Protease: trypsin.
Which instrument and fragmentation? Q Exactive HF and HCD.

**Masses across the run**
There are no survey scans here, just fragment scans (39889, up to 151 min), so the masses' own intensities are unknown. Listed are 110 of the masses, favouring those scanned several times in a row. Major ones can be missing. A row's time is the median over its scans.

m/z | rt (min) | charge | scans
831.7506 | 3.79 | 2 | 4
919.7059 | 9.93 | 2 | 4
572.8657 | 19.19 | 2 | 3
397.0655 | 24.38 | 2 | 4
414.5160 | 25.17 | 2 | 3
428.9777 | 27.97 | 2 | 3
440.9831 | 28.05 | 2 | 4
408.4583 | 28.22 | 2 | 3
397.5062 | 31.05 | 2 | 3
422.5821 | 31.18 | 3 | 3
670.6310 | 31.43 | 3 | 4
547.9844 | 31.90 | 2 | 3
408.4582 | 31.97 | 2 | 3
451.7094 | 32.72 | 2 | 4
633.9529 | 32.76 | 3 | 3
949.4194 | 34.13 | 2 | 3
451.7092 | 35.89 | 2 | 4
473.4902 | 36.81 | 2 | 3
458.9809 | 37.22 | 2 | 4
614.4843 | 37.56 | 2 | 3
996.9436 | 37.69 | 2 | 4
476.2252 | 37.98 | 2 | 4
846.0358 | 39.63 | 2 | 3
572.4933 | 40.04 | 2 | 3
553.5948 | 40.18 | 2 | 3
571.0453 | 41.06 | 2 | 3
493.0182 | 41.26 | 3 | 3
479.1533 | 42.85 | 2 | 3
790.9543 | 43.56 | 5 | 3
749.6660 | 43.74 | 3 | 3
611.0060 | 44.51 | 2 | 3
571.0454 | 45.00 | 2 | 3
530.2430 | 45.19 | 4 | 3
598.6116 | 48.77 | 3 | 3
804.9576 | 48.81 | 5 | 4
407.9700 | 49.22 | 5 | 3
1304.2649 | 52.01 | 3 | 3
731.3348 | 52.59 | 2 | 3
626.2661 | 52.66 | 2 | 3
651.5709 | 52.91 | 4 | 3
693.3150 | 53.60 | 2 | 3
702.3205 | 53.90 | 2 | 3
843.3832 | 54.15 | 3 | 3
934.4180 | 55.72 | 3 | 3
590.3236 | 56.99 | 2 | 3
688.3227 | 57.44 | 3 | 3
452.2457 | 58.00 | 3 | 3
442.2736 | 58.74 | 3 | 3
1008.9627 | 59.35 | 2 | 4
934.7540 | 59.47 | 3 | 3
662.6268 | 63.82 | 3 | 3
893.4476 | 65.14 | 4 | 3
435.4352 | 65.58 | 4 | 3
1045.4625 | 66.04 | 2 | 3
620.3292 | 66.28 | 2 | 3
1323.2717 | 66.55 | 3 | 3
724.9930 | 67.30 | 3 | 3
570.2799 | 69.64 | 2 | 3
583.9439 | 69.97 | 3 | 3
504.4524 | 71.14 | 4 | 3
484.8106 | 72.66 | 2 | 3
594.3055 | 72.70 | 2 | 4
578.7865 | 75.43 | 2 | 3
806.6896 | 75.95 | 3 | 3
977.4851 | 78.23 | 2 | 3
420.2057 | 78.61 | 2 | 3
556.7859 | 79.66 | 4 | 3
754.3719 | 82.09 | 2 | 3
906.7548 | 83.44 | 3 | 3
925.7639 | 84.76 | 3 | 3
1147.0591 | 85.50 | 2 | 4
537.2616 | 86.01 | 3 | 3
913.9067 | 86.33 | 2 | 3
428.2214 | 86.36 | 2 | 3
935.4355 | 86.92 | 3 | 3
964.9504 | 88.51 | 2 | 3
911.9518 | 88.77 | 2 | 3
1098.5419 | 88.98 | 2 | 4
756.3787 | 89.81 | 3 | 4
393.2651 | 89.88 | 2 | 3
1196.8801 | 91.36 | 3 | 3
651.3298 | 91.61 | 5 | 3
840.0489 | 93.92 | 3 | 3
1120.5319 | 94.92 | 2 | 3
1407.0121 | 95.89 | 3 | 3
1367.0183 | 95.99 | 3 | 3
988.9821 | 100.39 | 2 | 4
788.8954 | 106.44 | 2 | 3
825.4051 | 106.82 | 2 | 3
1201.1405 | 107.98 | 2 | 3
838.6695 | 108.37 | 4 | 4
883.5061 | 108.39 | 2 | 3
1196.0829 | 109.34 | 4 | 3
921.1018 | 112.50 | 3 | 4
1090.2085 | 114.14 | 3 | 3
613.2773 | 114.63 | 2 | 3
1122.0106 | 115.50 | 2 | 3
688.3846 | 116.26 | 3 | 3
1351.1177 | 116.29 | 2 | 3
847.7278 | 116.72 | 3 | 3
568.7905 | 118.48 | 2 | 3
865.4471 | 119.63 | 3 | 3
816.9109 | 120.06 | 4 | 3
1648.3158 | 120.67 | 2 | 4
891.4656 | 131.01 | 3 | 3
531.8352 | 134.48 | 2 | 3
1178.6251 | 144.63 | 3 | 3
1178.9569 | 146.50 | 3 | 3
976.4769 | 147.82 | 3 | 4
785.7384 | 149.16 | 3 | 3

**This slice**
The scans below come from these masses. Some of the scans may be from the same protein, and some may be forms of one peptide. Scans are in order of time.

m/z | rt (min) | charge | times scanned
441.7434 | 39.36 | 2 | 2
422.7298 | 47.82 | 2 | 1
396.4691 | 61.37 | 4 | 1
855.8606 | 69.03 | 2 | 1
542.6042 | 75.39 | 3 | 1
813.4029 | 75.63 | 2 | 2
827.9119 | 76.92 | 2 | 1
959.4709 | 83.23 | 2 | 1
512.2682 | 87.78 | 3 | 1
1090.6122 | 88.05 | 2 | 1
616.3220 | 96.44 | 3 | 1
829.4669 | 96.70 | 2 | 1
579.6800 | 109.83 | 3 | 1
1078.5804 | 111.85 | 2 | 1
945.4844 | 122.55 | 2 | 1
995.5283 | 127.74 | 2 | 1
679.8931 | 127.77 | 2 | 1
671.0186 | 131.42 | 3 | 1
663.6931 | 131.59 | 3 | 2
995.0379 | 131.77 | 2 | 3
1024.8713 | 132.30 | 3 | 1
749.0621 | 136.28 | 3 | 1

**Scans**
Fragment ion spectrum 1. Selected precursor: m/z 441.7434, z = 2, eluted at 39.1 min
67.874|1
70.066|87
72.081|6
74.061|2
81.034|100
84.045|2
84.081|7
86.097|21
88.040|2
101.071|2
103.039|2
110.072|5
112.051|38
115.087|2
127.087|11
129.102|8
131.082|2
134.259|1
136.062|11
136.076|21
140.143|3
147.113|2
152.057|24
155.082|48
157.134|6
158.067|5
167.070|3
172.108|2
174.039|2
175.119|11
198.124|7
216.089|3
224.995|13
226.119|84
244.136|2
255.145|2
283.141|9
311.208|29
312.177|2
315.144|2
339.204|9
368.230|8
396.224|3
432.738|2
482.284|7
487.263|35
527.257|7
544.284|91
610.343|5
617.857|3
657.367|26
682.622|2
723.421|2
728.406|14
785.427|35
Candidate sequences:
- PGAIGPGGTR: near certain
Labelled peaks: y1 (175.119), y5 (487.263), y5²⁺ (244.136), y6 (544.284), y7 (657.367), y8 (728.406), y9 (785.427), b2 (155.082), b3 (226.119), b4 (339.204), b5 (396.224), y6-NH3 (527.257), a2 (127.087), a3 (198.124), a4 (311.208), a5 (368.230), precursor-H2O²⁺ (432.738), imm P (70.066), imm T (74.061), imm L/I (86.097)

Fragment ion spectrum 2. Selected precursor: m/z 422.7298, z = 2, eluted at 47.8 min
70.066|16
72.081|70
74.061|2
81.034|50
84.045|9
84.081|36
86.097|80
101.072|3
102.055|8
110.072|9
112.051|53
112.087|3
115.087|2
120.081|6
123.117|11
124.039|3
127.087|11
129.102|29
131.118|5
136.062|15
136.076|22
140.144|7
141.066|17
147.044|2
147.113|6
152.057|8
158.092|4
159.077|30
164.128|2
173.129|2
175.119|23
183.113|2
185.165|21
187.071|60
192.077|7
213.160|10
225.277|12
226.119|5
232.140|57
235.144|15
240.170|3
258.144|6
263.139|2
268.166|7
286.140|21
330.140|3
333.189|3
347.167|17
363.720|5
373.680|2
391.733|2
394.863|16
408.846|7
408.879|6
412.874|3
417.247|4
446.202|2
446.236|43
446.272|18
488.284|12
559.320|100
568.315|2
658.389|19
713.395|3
Candidate sequences:
- GEVLVDGR: near certain
Labelled peaks: y1 (175.119), y2 (232.140), y3 (347.167), y4 (446.236), y5 (559.320), y6 (658.389), b2 (187.071), b3 (286.140), y1-NH3 (158.092), y3-NH3 (330.140), a2 (159.077), a3 (258.144), internal-VL-CO (185.165), internal-VL (213.160), imm V (72.081), imm E-H2O (84.045), imm L/I (86.097), imm E (102.055), imm R-NH3 (112.087)

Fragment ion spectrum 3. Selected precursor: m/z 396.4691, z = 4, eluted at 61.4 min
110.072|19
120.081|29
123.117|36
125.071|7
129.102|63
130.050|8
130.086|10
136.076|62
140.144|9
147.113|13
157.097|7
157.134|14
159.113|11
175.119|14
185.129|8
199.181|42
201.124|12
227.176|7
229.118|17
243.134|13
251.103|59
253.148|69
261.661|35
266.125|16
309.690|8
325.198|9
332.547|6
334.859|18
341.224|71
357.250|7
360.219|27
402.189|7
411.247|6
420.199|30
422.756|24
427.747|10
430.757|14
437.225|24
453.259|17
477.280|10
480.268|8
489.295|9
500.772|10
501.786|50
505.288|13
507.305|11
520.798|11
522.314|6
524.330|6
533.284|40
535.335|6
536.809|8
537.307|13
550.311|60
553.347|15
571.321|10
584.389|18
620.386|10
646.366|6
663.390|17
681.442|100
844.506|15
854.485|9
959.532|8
Candidate sequences:
- GVEGVTSVSDKLHVR: near certain
Labelled peaks: y1 (175.119), y3 (411.247), y4 (524.330), y7 (854.485), y7²⁺ (427.747), y8²⁺ (477.280), y9²⁺ (520.798), y10²⁺ (571.321), b2 (157.097), b13³⁺ (437.225), y4-NH3 (507.305), a2 (129.102), imm H (110.072)

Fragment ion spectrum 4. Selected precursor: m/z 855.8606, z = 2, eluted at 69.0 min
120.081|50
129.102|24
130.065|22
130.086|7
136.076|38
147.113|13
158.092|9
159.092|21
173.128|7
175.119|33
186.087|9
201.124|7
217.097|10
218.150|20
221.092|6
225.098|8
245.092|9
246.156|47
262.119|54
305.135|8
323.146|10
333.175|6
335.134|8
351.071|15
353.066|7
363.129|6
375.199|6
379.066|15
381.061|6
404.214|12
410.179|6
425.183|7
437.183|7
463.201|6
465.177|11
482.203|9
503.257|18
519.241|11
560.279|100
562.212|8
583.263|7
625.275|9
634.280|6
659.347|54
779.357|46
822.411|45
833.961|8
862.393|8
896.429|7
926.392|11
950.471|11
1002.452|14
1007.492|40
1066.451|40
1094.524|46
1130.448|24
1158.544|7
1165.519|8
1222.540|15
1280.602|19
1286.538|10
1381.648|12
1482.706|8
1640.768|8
Candidate sequences:
- FNYGVGM[Oxidation]M[Oxidation]PYDADAK: near certain
Labelled peaks: y1 (147.113), y2 (218.150), y3 (333.175), y4 (404.214), y5 (519.241), y7 (779.357), y8 (926.392), y10 (1130.448), y12 (1286.538), b2 (262.119), b3 (425.183), b4 (482.203), y1-H2O (129.102), y1-NH3 (130.086), y2-NH3 (201.124), y8-CH4SO (862.393), y10-CH4SO (1066.451), y11-CH4SO (1165.519), y12-CH4SO (1222.540), b2-NH3 (245.092), b4-NH3 (465.177), internal-NYG (335.134), internal-PYDAD (562.212), imm F (120.081), imm Y (136.076)

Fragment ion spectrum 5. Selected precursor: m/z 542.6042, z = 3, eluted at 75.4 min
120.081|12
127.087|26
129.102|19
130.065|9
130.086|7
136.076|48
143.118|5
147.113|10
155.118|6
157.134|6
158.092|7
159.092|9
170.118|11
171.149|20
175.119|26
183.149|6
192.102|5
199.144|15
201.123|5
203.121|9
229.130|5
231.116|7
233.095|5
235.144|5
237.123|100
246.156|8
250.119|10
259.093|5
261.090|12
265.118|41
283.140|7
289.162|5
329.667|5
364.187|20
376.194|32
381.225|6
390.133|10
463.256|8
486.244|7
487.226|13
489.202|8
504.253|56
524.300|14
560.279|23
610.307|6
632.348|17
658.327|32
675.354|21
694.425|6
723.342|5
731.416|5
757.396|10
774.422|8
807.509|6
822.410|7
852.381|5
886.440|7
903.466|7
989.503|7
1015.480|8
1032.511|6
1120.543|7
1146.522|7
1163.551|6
Candidate sequences:
- TYVVMEEVK[Carbamyl]QSNR: very likely
Labelled peaks: y1 (175.119), y2 (289.162), y3 (376.194), y4 (504.253), y5 (675.354), y6 (774.422), y7 (903.466), y8 (1032.511), y9 (1163.551), b2 (265.118), b3 (364.187), b4 (463.256), b6 (723.342), b7 (852.381), y1-NH3 (158.092), y4-H2O (486.244), y4-NH3 (487.226), y5-NH3 (658.327), y5-NH3²⁺ (329.667), y6-NH3 (757.396), y7-NH3 (886.440), y8-NH3 (1015.480), y9-NH3 (1146.522), a2 (237.123), internal-VV-CO (171.149), internal-VV (199.144), internal-VM-CO (203.121), internal-VM (231.116), internal-ME-CO (233.095), internal-EE (259.093), internal-ME (261.090), internal-MEE (390.133), internal-VMEE (489.202), imm Y (136.076)

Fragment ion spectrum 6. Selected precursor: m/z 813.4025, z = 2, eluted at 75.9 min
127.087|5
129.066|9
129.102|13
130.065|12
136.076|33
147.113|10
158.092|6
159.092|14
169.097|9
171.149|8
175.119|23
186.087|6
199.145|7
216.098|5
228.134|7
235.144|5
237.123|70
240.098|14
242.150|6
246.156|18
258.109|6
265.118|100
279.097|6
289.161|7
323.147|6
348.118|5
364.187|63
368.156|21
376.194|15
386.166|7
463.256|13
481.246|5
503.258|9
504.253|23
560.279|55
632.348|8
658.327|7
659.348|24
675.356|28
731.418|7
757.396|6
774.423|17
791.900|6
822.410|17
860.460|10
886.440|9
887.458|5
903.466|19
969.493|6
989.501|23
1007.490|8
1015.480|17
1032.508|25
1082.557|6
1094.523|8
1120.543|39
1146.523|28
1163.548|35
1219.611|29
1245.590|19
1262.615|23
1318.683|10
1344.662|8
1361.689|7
Same neutral mass as scan 5, at another charge. Shared peaks include that scan's y2, y3, y4, y5, y6, y7, y8 and y9.
Candidate sequences:
- TYVVMEEVK[Carbamyl]QSNR: very likely
Labelled peaks: y1 (175.119), y2 (289.161), y3 (376.194), y4 (504.253), y5 (675.356), y6 (774.423), y7 (903.466), y8 (1032.508), y9 (1163.548), y10 (1262.615), y11 (1361.689), b2 (265.118), b3 (364.187), b4 (463.256), y1-NH3 (158.092), y5-NH3 (658.327), y6-NH3 (757.396), y7-NH3 (886.440), y8-NH3 (1015.480), y9-NH3 (1146.523), y10-NH3 (1245.590), y11-NH3 (1344.662), a2 (237.123), internal-VV-CO (171.149), internal-VV (199.145), internal-QS (216.098), imm Y (136.076)

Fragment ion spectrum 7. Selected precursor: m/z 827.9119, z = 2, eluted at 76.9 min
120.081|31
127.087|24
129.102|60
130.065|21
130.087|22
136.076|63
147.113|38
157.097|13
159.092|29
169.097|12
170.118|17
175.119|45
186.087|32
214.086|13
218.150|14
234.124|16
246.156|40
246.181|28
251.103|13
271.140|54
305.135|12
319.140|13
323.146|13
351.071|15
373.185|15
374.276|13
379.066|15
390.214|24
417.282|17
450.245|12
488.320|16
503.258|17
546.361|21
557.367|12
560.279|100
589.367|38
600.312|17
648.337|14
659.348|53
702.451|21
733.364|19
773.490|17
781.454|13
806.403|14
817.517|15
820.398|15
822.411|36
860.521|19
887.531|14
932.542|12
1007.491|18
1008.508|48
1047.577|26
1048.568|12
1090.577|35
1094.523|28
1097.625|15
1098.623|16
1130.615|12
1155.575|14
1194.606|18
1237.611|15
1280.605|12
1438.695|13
Candidate sequences:
- VGNFM[Oxidation]DDSAITAK[Carbamyl]VK: very likely
Labelled peaks: y1 (147.113), y2 (246.181), y3 (417.282), y4 (488.320), y5 (589.367), y6 (702.451), y7 (773.490), y8 (860.521), y10 (1090.577), y11 (1237.611), b2 (157.097), b3 (271.140), y1-NH3 (130.087), a2 (129.102), internal-GNF (319.140), imm F (120.081)

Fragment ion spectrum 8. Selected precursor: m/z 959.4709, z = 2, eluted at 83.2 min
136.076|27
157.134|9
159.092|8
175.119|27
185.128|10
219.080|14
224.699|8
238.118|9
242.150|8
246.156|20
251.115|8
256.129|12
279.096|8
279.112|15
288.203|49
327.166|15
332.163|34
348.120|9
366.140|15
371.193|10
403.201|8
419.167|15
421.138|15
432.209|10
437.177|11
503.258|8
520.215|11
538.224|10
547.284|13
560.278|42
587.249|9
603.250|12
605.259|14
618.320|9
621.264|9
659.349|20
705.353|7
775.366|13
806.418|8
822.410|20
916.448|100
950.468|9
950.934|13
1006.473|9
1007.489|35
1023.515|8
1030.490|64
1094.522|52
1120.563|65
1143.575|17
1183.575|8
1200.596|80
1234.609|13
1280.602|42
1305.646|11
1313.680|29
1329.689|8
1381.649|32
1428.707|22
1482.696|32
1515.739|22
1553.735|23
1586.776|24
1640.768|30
Candidate sequences: no peptide assigned

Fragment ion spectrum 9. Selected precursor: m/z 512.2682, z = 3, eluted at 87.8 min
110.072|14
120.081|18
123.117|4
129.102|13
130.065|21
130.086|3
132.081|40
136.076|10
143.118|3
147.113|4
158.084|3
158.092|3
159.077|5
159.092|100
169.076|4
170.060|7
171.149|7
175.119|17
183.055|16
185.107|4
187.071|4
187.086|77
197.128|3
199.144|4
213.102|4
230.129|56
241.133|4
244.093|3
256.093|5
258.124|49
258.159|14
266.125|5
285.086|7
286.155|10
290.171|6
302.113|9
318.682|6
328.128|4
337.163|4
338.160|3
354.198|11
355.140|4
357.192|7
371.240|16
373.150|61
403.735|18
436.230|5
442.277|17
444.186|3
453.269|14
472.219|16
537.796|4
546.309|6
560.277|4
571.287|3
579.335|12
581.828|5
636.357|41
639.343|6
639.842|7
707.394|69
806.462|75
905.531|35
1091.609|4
Candidate sequences:
- AWDAWVVAGHAPVR: near certain
Labelled peaks: y1 (175.119), y3 (371.240), y4 (442.277), y5 (579.335), y5²⁺ (290.171), y6 (636.357), y6²⁺ (318.682), y7 (707.394), y7²⁺ (354.198), y8 (806.462), y8²⁺ (403.735), y9 (905.531), y9²⁺ (453.269), y10 (1091.609), y10²⁺ (546.309), y11²⁺ (581.828), y12²⁺ (639.343), b2 (258.124), b3 (373.150), b4 (444.186), y1-NH3 (158.092), y10-NH3²⁺ (537.796), b3-H2O (355.140), a2 (230.129), internal-DA-CO (159.077), internal-VV-CO (171.149), internal-DA (187.071), internal-PV (197.128), internal-VV (199.144), internal-WV-CO (258.159), internal-AGH (266.125), internal-WV (286.155), internal-WD (302.113), internal-AGHA (337.163), internal-AWV (357.192), internal-DAWV (472.219), imm H (110.072), imm W (159.092), y12²⁺+i (639.842)

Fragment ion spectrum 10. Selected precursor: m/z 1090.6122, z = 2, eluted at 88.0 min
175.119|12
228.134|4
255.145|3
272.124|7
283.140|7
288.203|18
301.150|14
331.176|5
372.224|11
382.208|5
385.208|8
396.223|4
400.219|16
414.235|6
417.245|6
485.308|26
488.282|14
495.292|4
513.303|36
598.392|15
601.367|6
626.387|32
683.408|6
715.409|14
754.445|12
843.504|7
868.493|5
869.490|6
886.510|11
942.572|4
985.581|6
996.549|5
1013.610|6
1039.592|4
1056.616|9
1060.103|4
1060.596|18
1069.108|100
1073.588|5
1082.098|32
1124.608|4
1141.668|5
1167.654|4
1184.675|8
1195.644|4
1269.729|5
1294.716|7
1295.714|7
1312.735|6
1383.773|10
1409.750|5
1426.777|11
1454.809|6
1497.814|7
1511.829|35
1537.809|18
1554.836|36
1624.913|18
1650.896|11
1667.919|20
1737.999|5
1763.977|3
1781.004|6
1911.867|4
Candidate sequences:
- KGDVIVGANQQAIK[Carbamyl]NIAELR: toss-up
- KGDVIVGAQNQAIK[Carbamyl]NIAELR: long shot
Labelled peaks, assuming the first: y1 (175.119), y2 (288.203), y3 (417.245), y4 (488.282), y5 (601.367), y6 (715.409), y7 (886.510), y13 (1511.829), y15 (1667.919), y16 (1781.004), b3 (301.150), b4 (400.219), b5 (513.303), b13 (1294.716), b17 (1763.977), y7-H2O (868.493), y7-NH3 (869.490), y15-NH3 (1650.896), b3-H2O (283.140), b4-H2O (382.208), b5-H2O (495.292), a4 (372.224), a5 (485.308), precursor-NH3²⁺ (1082.098), internal-VGA (228.134), internal-GDV (272.124), internal-GDVI (385.208), b13+i (1295.714)

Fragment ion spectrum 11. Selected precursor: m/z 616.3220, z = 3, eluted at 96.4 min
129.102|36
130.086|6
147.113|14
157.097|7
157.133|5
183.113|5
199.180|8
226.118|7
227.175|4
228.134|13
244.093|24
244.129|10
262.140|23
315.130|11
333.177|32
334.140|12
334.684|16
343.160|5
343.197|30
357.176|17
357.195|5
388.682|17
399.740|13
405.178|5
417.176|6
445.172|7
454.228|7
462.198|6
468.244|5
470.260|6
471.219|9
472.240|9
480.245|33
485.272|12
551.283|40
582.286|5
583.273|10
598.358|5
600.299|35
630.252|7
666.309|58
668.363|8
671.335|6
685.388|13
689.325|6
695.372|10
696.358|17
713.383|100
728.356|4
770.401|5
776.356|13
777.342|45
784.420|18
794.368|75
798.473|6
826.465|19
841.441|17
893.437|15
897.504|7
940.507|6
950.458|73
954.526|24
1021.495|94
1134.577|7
Candidate sequences:
- LDKDQLIAGVQDAFADK: near certain
Labelled peaks: y1 (147.113), y2 (262.140), y3 (333.177), y4 (480.245), y5 (551.283), y6 (666.309), y7 (794.368), y8 (893.437), y9 (950.458), y10 (1021.495), y11 (1134.577), b4 (472.240), b5 (600.299), b6 (713.383), b6²⁺ (357.195), b7 (826.465), b8 (897.504), b9 (954.526), y1-H2O (129.102), y1-NH3 (130.086), y2-H2O (244.129), y7-H2O (776.356), y7-NH3 (777.342), y7-H2O²⁺ (388.682), b4-H2O (454.228), b5-H2O (582.286), b5-NH3 (583.273), b6-H2O (695.372), b6-NH3 (696.358), a6 (685.388), a7 (798.473), internal-GV (157.097), internal-LI-CO (199.180), internal-LI (227.175), internal-VQ (228.134), internal-DQ (244.093), internal-QDA (315.130), internal-DAF (334.140), internal-VQD (343.160), internal-DQL (357.176), internal-DAFA (405.178), internal-QDAF (462.198), internal-DQLI (470.260), internal-KDQL (485.272)

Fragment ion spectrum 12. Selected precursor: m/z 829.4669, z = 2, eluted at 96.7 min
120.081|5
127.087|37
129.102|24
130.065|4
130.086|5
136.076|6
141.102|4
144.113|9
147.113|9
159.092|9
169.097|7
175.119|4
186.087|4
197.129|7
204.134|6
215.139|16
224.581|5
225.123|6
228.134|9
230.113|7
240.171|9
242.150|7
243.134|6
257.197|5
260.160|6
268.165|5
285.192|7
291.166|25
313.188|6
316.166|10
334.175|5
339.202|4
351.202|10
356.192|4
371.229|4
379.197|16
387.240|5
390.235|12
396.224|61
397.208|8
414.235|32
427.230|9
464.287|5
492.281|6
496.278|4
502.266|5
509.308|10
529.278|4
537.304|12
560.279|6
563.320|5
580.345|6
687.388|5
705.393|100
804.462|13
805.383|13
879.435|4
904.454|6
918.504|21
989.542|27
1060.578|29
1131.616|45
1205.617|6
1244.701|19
Candidate sequences:
- EIK[Carbamyl]IAAANVPAFVSGK: very likely
Labelled peaks: y1 (147.113), y2 (204.134), y3 (291.166), y4 (390.235), y5 (537.304), y7 (705.393), y8 (804.462), y9 (918.504), y10 (989.542), y11 (1060.578), y12 (1131.616), y13 (1244.701), b2 (243.134), b3 (414.235), y1-H2O (129.102), y1-NH3 (130.086), y7-H2O (687.388), b2-H2O (225.123), b3-H2O (396.224), b3-NH3 (397.208), b4-H2O (509.308), b5-H2O (580.345), a2 (215.139), internal-PA-CO (141.102), internal-PA (169.097), internal-AN (186.087), internal-VP (197.129), internal-IK[Carbamyl]-CO (257.197), internal-VPA (268.165), internal-IK[Carbamyl] (285.192), internal-PAF (316.166), internal-FVS (334.175), internal-AANV (356.192), internal-PAFVS (502.266), imm F (120.081)

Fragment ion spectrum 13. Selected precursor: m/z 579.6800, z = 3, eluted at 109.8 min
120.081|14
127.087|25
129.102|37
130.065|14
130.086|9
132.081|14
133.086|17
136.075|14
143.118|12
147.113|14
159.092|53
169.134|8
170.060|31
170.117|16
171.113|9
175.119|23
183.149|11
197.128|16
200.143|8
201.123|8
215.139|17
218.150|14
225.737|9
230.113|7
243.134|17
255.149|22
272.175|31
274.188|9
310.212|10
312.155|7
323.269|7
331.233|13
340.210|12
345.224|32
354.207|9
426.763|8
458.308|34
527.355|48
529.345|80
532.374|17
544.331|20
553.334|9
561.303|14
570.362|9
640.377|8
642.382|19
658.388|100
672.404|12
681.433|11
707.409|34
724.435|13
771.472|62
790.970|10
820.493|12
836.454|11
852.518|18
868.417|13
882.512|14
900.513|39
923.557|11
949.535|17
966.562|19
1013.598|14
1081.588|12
Candidate sequences:
- LPKDVK[Carbamyl]LEIEAIAVR: toss-up
- LPKDVK[Carbamyl]IEIEAIAVR: toss-up
Labelled peaks, assuming the first: y1 (175.119), y2 (274.188), y3 (345.224), y4 (458.308), y5 (529.345), y6 (658.388), y7 (771.472), y8 (900.513), y9 (1013.598), y11²⁺ (642.382), b5 (553.334), b6 (724.435), b8 (966.562), y8-H2O (882.512), b6-NH3 (707.409), b6-NH3²⁺ (354.207), b7-NH3 (820.493), b8-NH3 (949.535), a2 (183.149), internal-AV-CO (143.118), internal-AV (171.113), internal-LE-CO (215.139), internal-LE (243.134)

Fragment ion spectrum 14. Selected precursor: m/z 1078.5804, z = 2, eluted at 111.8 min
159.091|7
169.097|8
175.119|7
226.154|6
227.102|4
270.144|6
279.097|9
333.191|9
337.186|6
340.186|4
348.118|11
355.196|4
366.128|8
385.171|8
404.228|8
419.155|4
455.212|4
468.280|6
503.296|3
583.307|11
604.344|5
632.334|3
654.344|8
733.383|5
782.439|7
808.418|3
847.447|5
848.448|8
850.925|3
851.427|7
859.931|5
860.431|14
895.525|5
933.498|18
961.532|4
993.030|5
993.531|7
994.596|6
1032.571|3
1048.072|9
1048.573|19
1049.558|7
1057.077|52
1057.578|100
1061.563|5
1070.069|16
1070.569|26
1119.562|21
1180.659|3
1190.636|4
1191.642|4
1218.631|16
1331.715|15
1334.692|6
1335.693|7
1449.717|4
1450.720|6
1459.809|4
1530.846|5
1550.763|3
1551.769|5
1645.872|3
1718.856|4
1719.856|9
Candidate sequences:
- KPELDAK[Carbamyl]LVADSITSQLER: very likely
Labelled peaks: y1 (175.119), y5 (632.334), y6 (733.383), y8 (933.498), y10 (1119.562), y11 (1218.631), y12 (1331.715), b2 (226.154), b3 (355.196), b4 (468.280), b5 (583.307), b6 (654.344), b3-H2O (337.186), b7-NH3 (808.418), precursor-NH3²⁺ (1070.069), internal-PEL (340.186), internal-PELD (455.212), precursor-NH3²⁺+i (1070.569)

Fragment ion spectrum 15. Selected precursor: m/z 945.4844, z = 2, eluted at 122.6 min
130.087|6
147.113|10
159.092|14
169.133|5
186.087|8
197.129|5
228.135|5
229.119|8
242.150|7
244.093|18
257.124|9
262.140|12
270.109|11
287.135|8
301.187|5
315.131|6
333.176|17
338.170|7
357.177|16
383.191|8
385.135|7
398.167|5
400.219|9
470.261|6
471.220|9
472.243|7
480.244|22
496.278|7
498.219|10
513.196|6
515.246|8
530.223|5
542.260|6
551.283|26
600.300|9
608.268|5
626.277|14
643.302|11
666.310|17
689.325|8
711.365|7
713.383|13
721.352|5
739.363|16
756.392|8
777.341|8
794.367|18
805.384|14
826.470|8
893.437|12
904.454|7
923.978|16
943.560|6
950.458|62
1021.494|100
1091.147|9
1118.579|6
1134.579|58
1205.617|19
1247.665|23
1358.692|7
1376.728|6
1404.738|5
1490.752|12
Compared with scan 11, the neutral mass is about 43.01 Da heavier. Recurring here: scan 11's y4, y5, y6, y7, y8, y9, y10 and y11. Shifted by that mass: that scan's b4 to 515.246, b5 to 643.302, b6 to 756.392.
Candidate sequences:
- LDK[Carbamyl]DQLIAGVQDAFADK: very likely
Labelled peaks: y1 (147.113), y2 (262.140), y3 (333.176), y4 (480.244), y5 (551.283), y6 (666.310), y7 (794.367), y8 (893.437), y9 (950.458), y10 (1021.494), y11 (1134.579), y12 (1247.665), y14 (1490.752), b2 (229.119), b3 (400.219), b4 (515.246), b5 (643.302), b6 (756.392), y1-NH3 (130.087), y7-NH3 (777.341), y13-NH3 (1358.692), b3-NH3 (383.191), b4-NH3 (498.219), b5-NH3 (626.277), b6-NH3 (739.363), internal-VQ (228.135), internal-QL (242.150), internal-DQ (244.093), internal-DK[Carbamyl] (287.135), internal-QDA (315.131), internal-DQL (357.177), internal-DQLI (470.261), internal-DK[Carbamyl]DQ (530.223)

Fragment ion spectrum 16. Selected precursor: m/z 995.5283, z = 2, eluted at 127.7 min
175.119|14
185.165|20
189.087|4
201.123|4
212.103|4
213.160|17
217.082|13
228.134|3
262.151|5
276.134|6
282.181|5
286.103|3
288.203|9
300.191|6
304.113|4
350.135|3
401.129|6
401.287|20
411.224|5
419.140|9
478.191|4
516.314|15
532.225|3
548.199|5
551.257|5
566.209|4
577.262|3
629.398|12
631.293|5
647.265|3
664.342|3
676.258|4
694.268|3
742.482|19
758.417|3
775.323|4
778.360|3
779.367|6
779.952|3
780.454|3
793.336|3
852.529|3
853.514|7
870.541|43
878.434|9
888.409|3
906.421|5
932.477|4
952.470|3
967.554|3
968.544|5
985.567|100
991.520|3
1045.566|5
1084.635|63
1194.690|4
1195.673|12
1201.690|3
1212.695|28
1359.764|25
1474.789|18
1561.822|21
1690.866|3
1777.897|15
Candidate sequences:
- VLSESDFQVN[Deamidated]QLLDILR: near certain
Labelled peaks: y1 (175.119), y2 (288.203), y3 (401.287), y4 (516.314), y5 (629.398), y6 (742.482), y7 (870.541), y8 (985.567), y9 (1084.635), y10 (1212.695), y11 (1359.764), y12 (1474.789), y13 (1561.822), y14 (1690.866), y15 (1777.897), b2 (213.160), b3 (300.191), b6 (631.293), b7 (778.360), b8 (906.421), y7-H2O (852.529), y7-NH3 (853.514), y8-H2O (967.554), y8-NH3 (968.544), y10-H2O (1194.690), y10-NH3 (1195.673), b3-H2O (282.181), b4-H2O (411.224), b8-H2O (888.409), a2 (185.165), internal-SE-CO (189.087), internal-LS (201.123), internal-SE (217.082), internal-QV (228.134), internal-FQ (276.134), internal-SES-H2O (286.103), internal-SES (304.113), internal-SDF (350.135), internal-SESD (419.140), internal-SDFQ (478.191)

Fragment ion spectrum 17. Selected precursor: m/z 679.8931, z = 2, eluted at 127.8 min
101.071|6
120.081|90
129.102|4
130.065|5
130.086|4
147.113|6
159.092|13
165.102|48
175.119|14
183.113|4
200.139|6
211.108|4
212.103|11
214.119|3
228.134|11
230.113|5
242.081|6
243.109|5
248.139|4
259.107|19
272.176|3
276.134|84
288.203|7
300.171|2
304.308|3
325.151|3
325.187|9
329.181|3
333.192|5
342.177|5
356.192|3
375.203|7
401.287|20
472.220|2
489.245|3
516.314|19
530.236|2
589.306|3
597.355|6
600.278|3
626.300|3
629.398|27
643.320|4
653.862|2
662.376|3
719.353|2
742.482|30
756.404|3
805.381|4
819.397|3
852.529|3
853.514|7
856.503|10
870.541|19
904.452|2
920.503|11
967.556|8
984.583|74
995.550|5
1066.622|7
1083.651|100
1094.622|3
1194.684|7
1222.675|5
Relative to scan 16, this peptide measures about 631.27 Da lighter. The peaks in common include that scan's y1, y2, y3, y4, y5, y6 and y7.
Candidate sequences:
- FQVNQLLDILR: near certain
Labelled peaks: y1 (175.119), y2 (288.203), y3 (401.287), y4 (516.314), y5 (629.398), y6 (742.482), y7 (870.541), y8 (984.583), y9 (1083.651), b2 (276.134), b3 (375.203), b4 (489.245), y7-H2O (852.529), y7-NH3 (853.514), y8-NH3 (967.556), y9-NH3 (1066.622), y10-NH3 (1194.684), y10-H2O²⁺ (597.355), b2-NH3 (259.107), b4-NH3 (472.220), b5-NH3 (600.278), a2 (248.139), internal-QV-CO (200.139), internal-VN (214.119), internal-QV (228.134), internal-NQ (243.109), internal-QVN (342.177), internal-NQL (356.192), imm Q (101.071), imm F (120.081)

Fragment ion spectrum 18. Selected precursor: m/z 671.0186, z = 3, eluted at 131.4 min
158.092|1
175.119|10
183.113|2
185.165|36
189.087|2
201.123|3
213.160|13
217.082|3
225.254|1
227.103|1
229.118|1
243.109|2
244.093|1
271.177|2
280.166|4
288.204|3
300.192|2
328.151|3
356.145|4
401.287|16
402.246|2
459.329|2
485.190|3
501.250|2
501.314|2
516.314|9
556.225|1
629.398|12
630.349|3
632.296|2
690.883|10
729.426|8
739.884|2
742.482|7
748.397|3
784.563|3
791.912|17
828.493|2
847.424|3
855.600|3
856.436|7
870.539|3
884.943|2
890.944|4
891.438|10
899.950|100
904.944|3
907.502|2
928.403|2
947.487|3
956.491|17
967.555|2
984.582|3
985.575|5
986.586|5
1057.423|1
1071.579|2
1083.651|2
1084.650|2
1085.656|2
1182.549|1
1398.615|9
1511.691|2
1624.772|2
Relative to scan 16, the neutral mass is about 20.99 Da heavier. Shared peaks include scan 16's b3, y1, y2, y3, y4, y5, y6 and y7.
Candidate sequences:
- VLSESDFQVNQLLDILR with a sodium ion in place of a proton (+21.982 Da); the site is not settled: very likely
Labelled peaks: y1 (175.119), y2 (288.204), y3 (401.287), y4 (516.314), y5 (629.398), y6 (742.482), y7 (870.539), y8 (984.582), y9 (1083.651), y12²⁺ (748.397), y13²⁺ (791.912), y14²⁺ (856.436), y15²⁺ (899.950), y16²⁺ (956.491), b2 (213.160), b3 (300.192), b8 (928.403), y1-NH3 (158.092), y2-NH3 (271.177), y8-NH3 (967.555), y12-NH3²⁺ (739.884), y14-H2O²⁺ (847.424), y15-H2O²⁺ (890.944), y15-NH3²⁺ (891.438), y16-H2O²⁺ (947.487), a2 (185.165), internal-LS-H2O (183.113), internal-SE-CO (189.087), internal-LS (201.123), internal-SE (217.082), internal-LD (229.118), internal-NQ (243.109), y9+i (1084.650), y9+2i (1085.656)

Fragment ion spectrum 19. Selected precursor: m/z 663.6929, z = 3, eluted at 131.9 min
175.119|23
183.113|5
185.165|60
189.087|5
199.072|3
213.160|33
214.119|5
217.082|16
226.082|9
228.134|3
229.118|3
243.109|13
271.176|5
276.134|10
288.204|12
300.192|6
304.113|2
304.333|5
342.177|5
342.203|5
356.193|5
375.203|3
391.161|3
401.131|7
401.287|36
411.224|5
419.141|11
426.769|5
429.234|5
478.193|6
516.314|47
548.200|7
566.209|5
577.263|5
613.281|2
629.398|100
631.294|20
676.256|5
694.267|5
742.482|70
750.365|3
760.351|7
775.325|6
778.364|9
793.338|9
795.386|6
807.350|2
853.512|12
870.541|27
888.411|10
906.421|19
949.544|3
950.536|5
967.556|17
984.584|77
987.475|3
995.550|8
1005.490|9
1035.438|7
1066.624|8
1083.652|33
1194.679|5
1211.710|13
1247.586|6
Compared with scan 16, this peptide measures about 0.99 Da lighter. The peaks in common include that scan's b8, y1, y2, y3, y4, y5, y6 and y7. Moved by the same mass: that scan's y8 to 984.584, y9 to 1083.652, y10 to 1211.710.
Candidate sequences:
- VLSESDFQVNQLLDILR: near certain
Labelled peaks: y1 (175.119), y2 (288.204), y3 (401.287), y4 (516.314), y5 (629.398), y6 (742.482), y7 (870.541), y8 (984.584), y9 (1083.652), y10 (1211.710), b2 (213.160), b3 (300.192), b4 (429.234), b6 (631.294), b7 (778.364), b8 (906.421), b9 (1005.490), b11 (1247.586), y2-NH3 (271.176), y7-NH3 (853.512), y7-H2O²⁺ (426.769), y8-NH3 (967.556), y9-NH3 (1066.624), y10-NH3 (1194.679), b4-H2O (411.224), b6-H2O (613.281), b7-H2O (760.351), b8-H2O (888.411), b9-H2O (987.475), a2 (185.165), a7 (750.365), internal-SE-CO (189.087), internal-SE-H2O (199.072), internal-VN (214.119), internal-SE (217.082), internal-QV (228.134), internal-LD (229.118), internal-NQ (243.109), internal-FQ (276.134), internal-SES (304.113), internal-QVN (342.177), internal-LLD (342.203), internal-NQL (356.193), internal-FQV (375.203), internal-DFQ (391.161), internal-SESD (419.141), internal-SDFQ (478.193)

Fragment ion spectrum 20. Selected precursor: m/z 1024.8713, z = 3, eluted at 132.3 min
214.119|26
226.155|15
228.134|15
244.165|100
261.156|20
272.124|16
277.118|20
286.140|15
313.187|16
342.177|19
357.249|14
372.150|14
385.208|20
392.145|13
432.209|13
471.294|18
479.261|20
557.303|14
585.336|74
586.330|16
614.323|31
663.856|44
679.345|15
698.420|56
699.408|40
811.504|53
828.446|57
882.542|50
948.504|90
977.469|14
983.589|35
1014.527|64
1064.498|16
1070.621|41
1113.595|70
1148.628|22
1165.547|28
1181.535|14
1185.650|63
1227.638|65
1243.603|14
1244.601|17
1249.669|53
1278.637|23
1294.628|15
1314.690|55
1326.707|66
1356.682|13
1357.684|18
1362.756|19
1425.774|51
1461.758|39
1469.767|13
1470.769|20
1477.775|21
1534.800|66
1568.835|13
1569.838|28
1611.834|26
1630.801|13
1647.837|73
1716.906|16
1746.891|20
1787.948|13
Candidate sequences:
- KSLEQIEWVNVVGEFEDSTALINNLPK: near certain
Labelled peaks: y2 (244.165), y3 (357.249), y4 (471.294), y5 (585.336), y6 (698.420), y7 (811.504), y8 (882.542), y9 (983.589), y10 (1070.621), y11 (1185.650), y12 (1314.690), y13 (1461.758), y15 (1647.837), y16 (1746.891), b6 (699.408), b7 (828.446), b8 (1014.527), b9 (1113.595), b9²⁺ (557.303), b10 (1227.638), b10²⁺ (614.323), b11 (1326.707), b11²⁺ (663.856), b12 (1425.774), b14 (1611.834), y2-H2O (226.155), y15-NH3 (1630.801), internal-VN (214.119), internal-IN (228.134), internal-EF (277.118), internal-VGE (286.140), internal-VNV (313.187), internal-INN (342.177), internal-VVGE (385.208), internal-FED (392.145)

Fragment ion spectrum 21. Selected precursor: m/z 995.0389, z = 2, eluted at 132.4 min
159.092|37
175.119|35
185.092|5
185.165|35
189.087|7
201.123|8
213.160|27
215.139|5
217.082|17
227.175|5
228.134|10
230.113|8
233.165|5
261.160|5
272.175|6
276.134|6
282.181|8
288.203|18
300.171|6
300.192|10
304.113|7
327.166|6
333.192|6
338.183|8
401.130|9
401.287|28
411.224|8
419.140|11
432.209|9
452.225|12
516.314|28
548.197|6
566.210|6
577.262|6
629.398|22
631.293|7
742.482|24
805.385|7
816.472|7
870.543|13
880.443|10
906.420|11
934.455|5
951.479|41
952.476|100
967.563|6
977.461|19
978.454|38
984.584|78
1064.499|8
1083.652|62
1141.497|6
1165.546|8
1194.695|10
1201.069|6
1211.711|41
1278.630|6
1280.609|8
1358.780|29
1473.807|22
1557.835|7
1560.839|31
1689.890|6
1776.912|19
The same neutral mass as scan 19, at another charge. Recurring here: that scan's y3, y4, y5, y6, y7, y8, y9 and y10.
Candidate sequences:
- VLSESDFQVNQLLDILR: near certain
Labelled peaks: y1 (175.119), y2 (288.203), y3 (401.287), y4 (516.314), y5 (629.398), y6 (742.482), y7 (870.543), y8 (984.584), y9 (1083.652), y10 (1211.711), y11 (1358.780), y12 (1473.807), y13 (1560.839), y14 (1689.890), y15 (1776.912), b2 (213.160), b3 (300.192), b6 (631.293), b8 (906.420), y8-NH3 (967.563), y10-NH3 (1194.695), y15-NH3²⁺ (880.443), b3-H2O (282.181), b4-H2O (411.224), a2 (185.165), internal-SE-CO (189.087), internal-LS (201.123), internal-SE (217.082), internal-LL (227.175), internal-QV (228.134), internal-FQ (276.134), internal-SES (304.113), internal-SESD (419.140)

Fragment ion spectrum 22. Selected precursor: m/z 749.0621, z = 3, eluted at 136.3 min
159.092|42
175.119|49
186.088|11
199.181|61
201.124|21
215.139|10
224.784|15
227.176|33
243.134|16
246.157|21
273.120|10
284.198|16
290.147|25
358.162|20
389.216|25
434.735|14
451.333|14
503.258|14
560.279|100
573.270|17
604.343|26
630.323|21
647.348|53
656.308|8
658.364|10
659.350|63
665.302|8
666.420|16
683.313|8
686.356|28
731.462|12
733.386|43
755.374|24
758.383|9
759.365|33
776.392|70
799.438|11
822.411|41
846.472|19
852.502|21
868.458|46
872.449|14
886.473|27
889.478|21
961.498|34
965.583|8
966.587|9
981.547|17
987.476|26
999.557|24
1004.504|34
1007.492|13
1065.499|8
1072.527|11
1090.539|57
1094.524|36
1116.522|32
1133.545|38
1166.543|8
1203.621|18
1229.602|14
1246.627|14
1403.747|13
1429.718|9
Candidate sequences:
- ILGMGDVLSLIEDIESK[Carbamyl]VDR: very likely
Labelled peaks: y1 (175.119), y2 (290.147), y3 (389.216), y5 (647.348), y6 (776.392), y7 (889.478), y8 (1004.504), y9 (1133.545), y10 (1246.627), b2 (227.176), b3 (284.198), b7 (686.356), b8 (799.438), b9 (886.473), b10 (999.557), y2-NH3 (273.120), y5-NH3 (630.323), y6-H2O (758.383), y6-NH3 (759.365), y7-NH3 (872.449), y8-NH3 (987.476), y9-NH3 (1116.522), y10-NH3 (1229.602), y12-NH3 (1429.718), b9-H2O (868.458), b10-H2O (981.547), a2 (199.181), a7 (658.364), internal-LS (201.124), internal-IE-CO (215.139), internal-IE (243.134), internal-IED (358.162)

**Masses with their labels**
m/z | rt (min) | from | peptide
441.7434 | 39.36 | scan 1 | PGAIGPGGTR
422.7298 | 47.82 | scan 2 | GEVLVDGR
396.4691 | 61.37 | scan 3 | GVEGVTSVSDKLHVR
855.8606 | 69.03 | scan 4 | FNYGVGM[Oxidation]M[Oxidation]PYDADAK
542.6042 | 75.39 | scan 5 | TYVVMEEVK[Carbamyl]QSNR
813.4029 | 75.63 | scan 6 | TYVVMEEVK[Carbamyl]QSNR
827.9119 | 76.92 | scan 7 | VGNFM[Oxidation]DDSAITAK[Carbamyl]VK
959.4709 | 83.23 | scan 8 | unassigned
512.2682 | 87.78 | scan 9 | AWDAWVVAGHAPVR
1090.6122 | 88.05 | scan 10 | KGDVIVGANQQAIK[Carbamyl]NIAELR (uncertain)
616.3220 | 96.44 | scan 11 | LDKDQLIAGVQDAFADK
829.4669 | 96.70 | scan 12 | EIK[Carbamyl]IAAANVPAFVSGK
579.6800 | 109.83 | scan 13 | LPKDVK[Carbamyl]LEIEAIAVR (I or L uncertain)
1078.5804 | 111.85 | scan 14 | KPELDAK[Carbamyl]LVADSITSQLER
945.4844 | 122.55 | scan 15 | LDK[Carbamyl]DQLIAGVQDAFADK
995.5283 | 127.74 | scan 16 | VLSESDFQVN[Deamidated]QLLDILR
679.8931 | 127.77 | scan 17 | FQVNQLLDILR
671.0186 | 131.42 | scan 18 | VLSESDFQVNQLLDILR and a sodium ion in place of a proton (+21.982 Da), position not fixed by the fragments
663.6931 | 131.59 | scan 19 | VLSESDFQVNQLLDILR
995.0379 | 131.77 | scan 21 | VLSESDFQVNQLLDILR
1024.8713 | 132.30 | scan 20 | KSLEQIEWVNVVGEFEDSTALINNLPK
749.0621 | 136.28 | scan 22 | ILGMGDVLSLIEDIESK[Carbamyl]VDR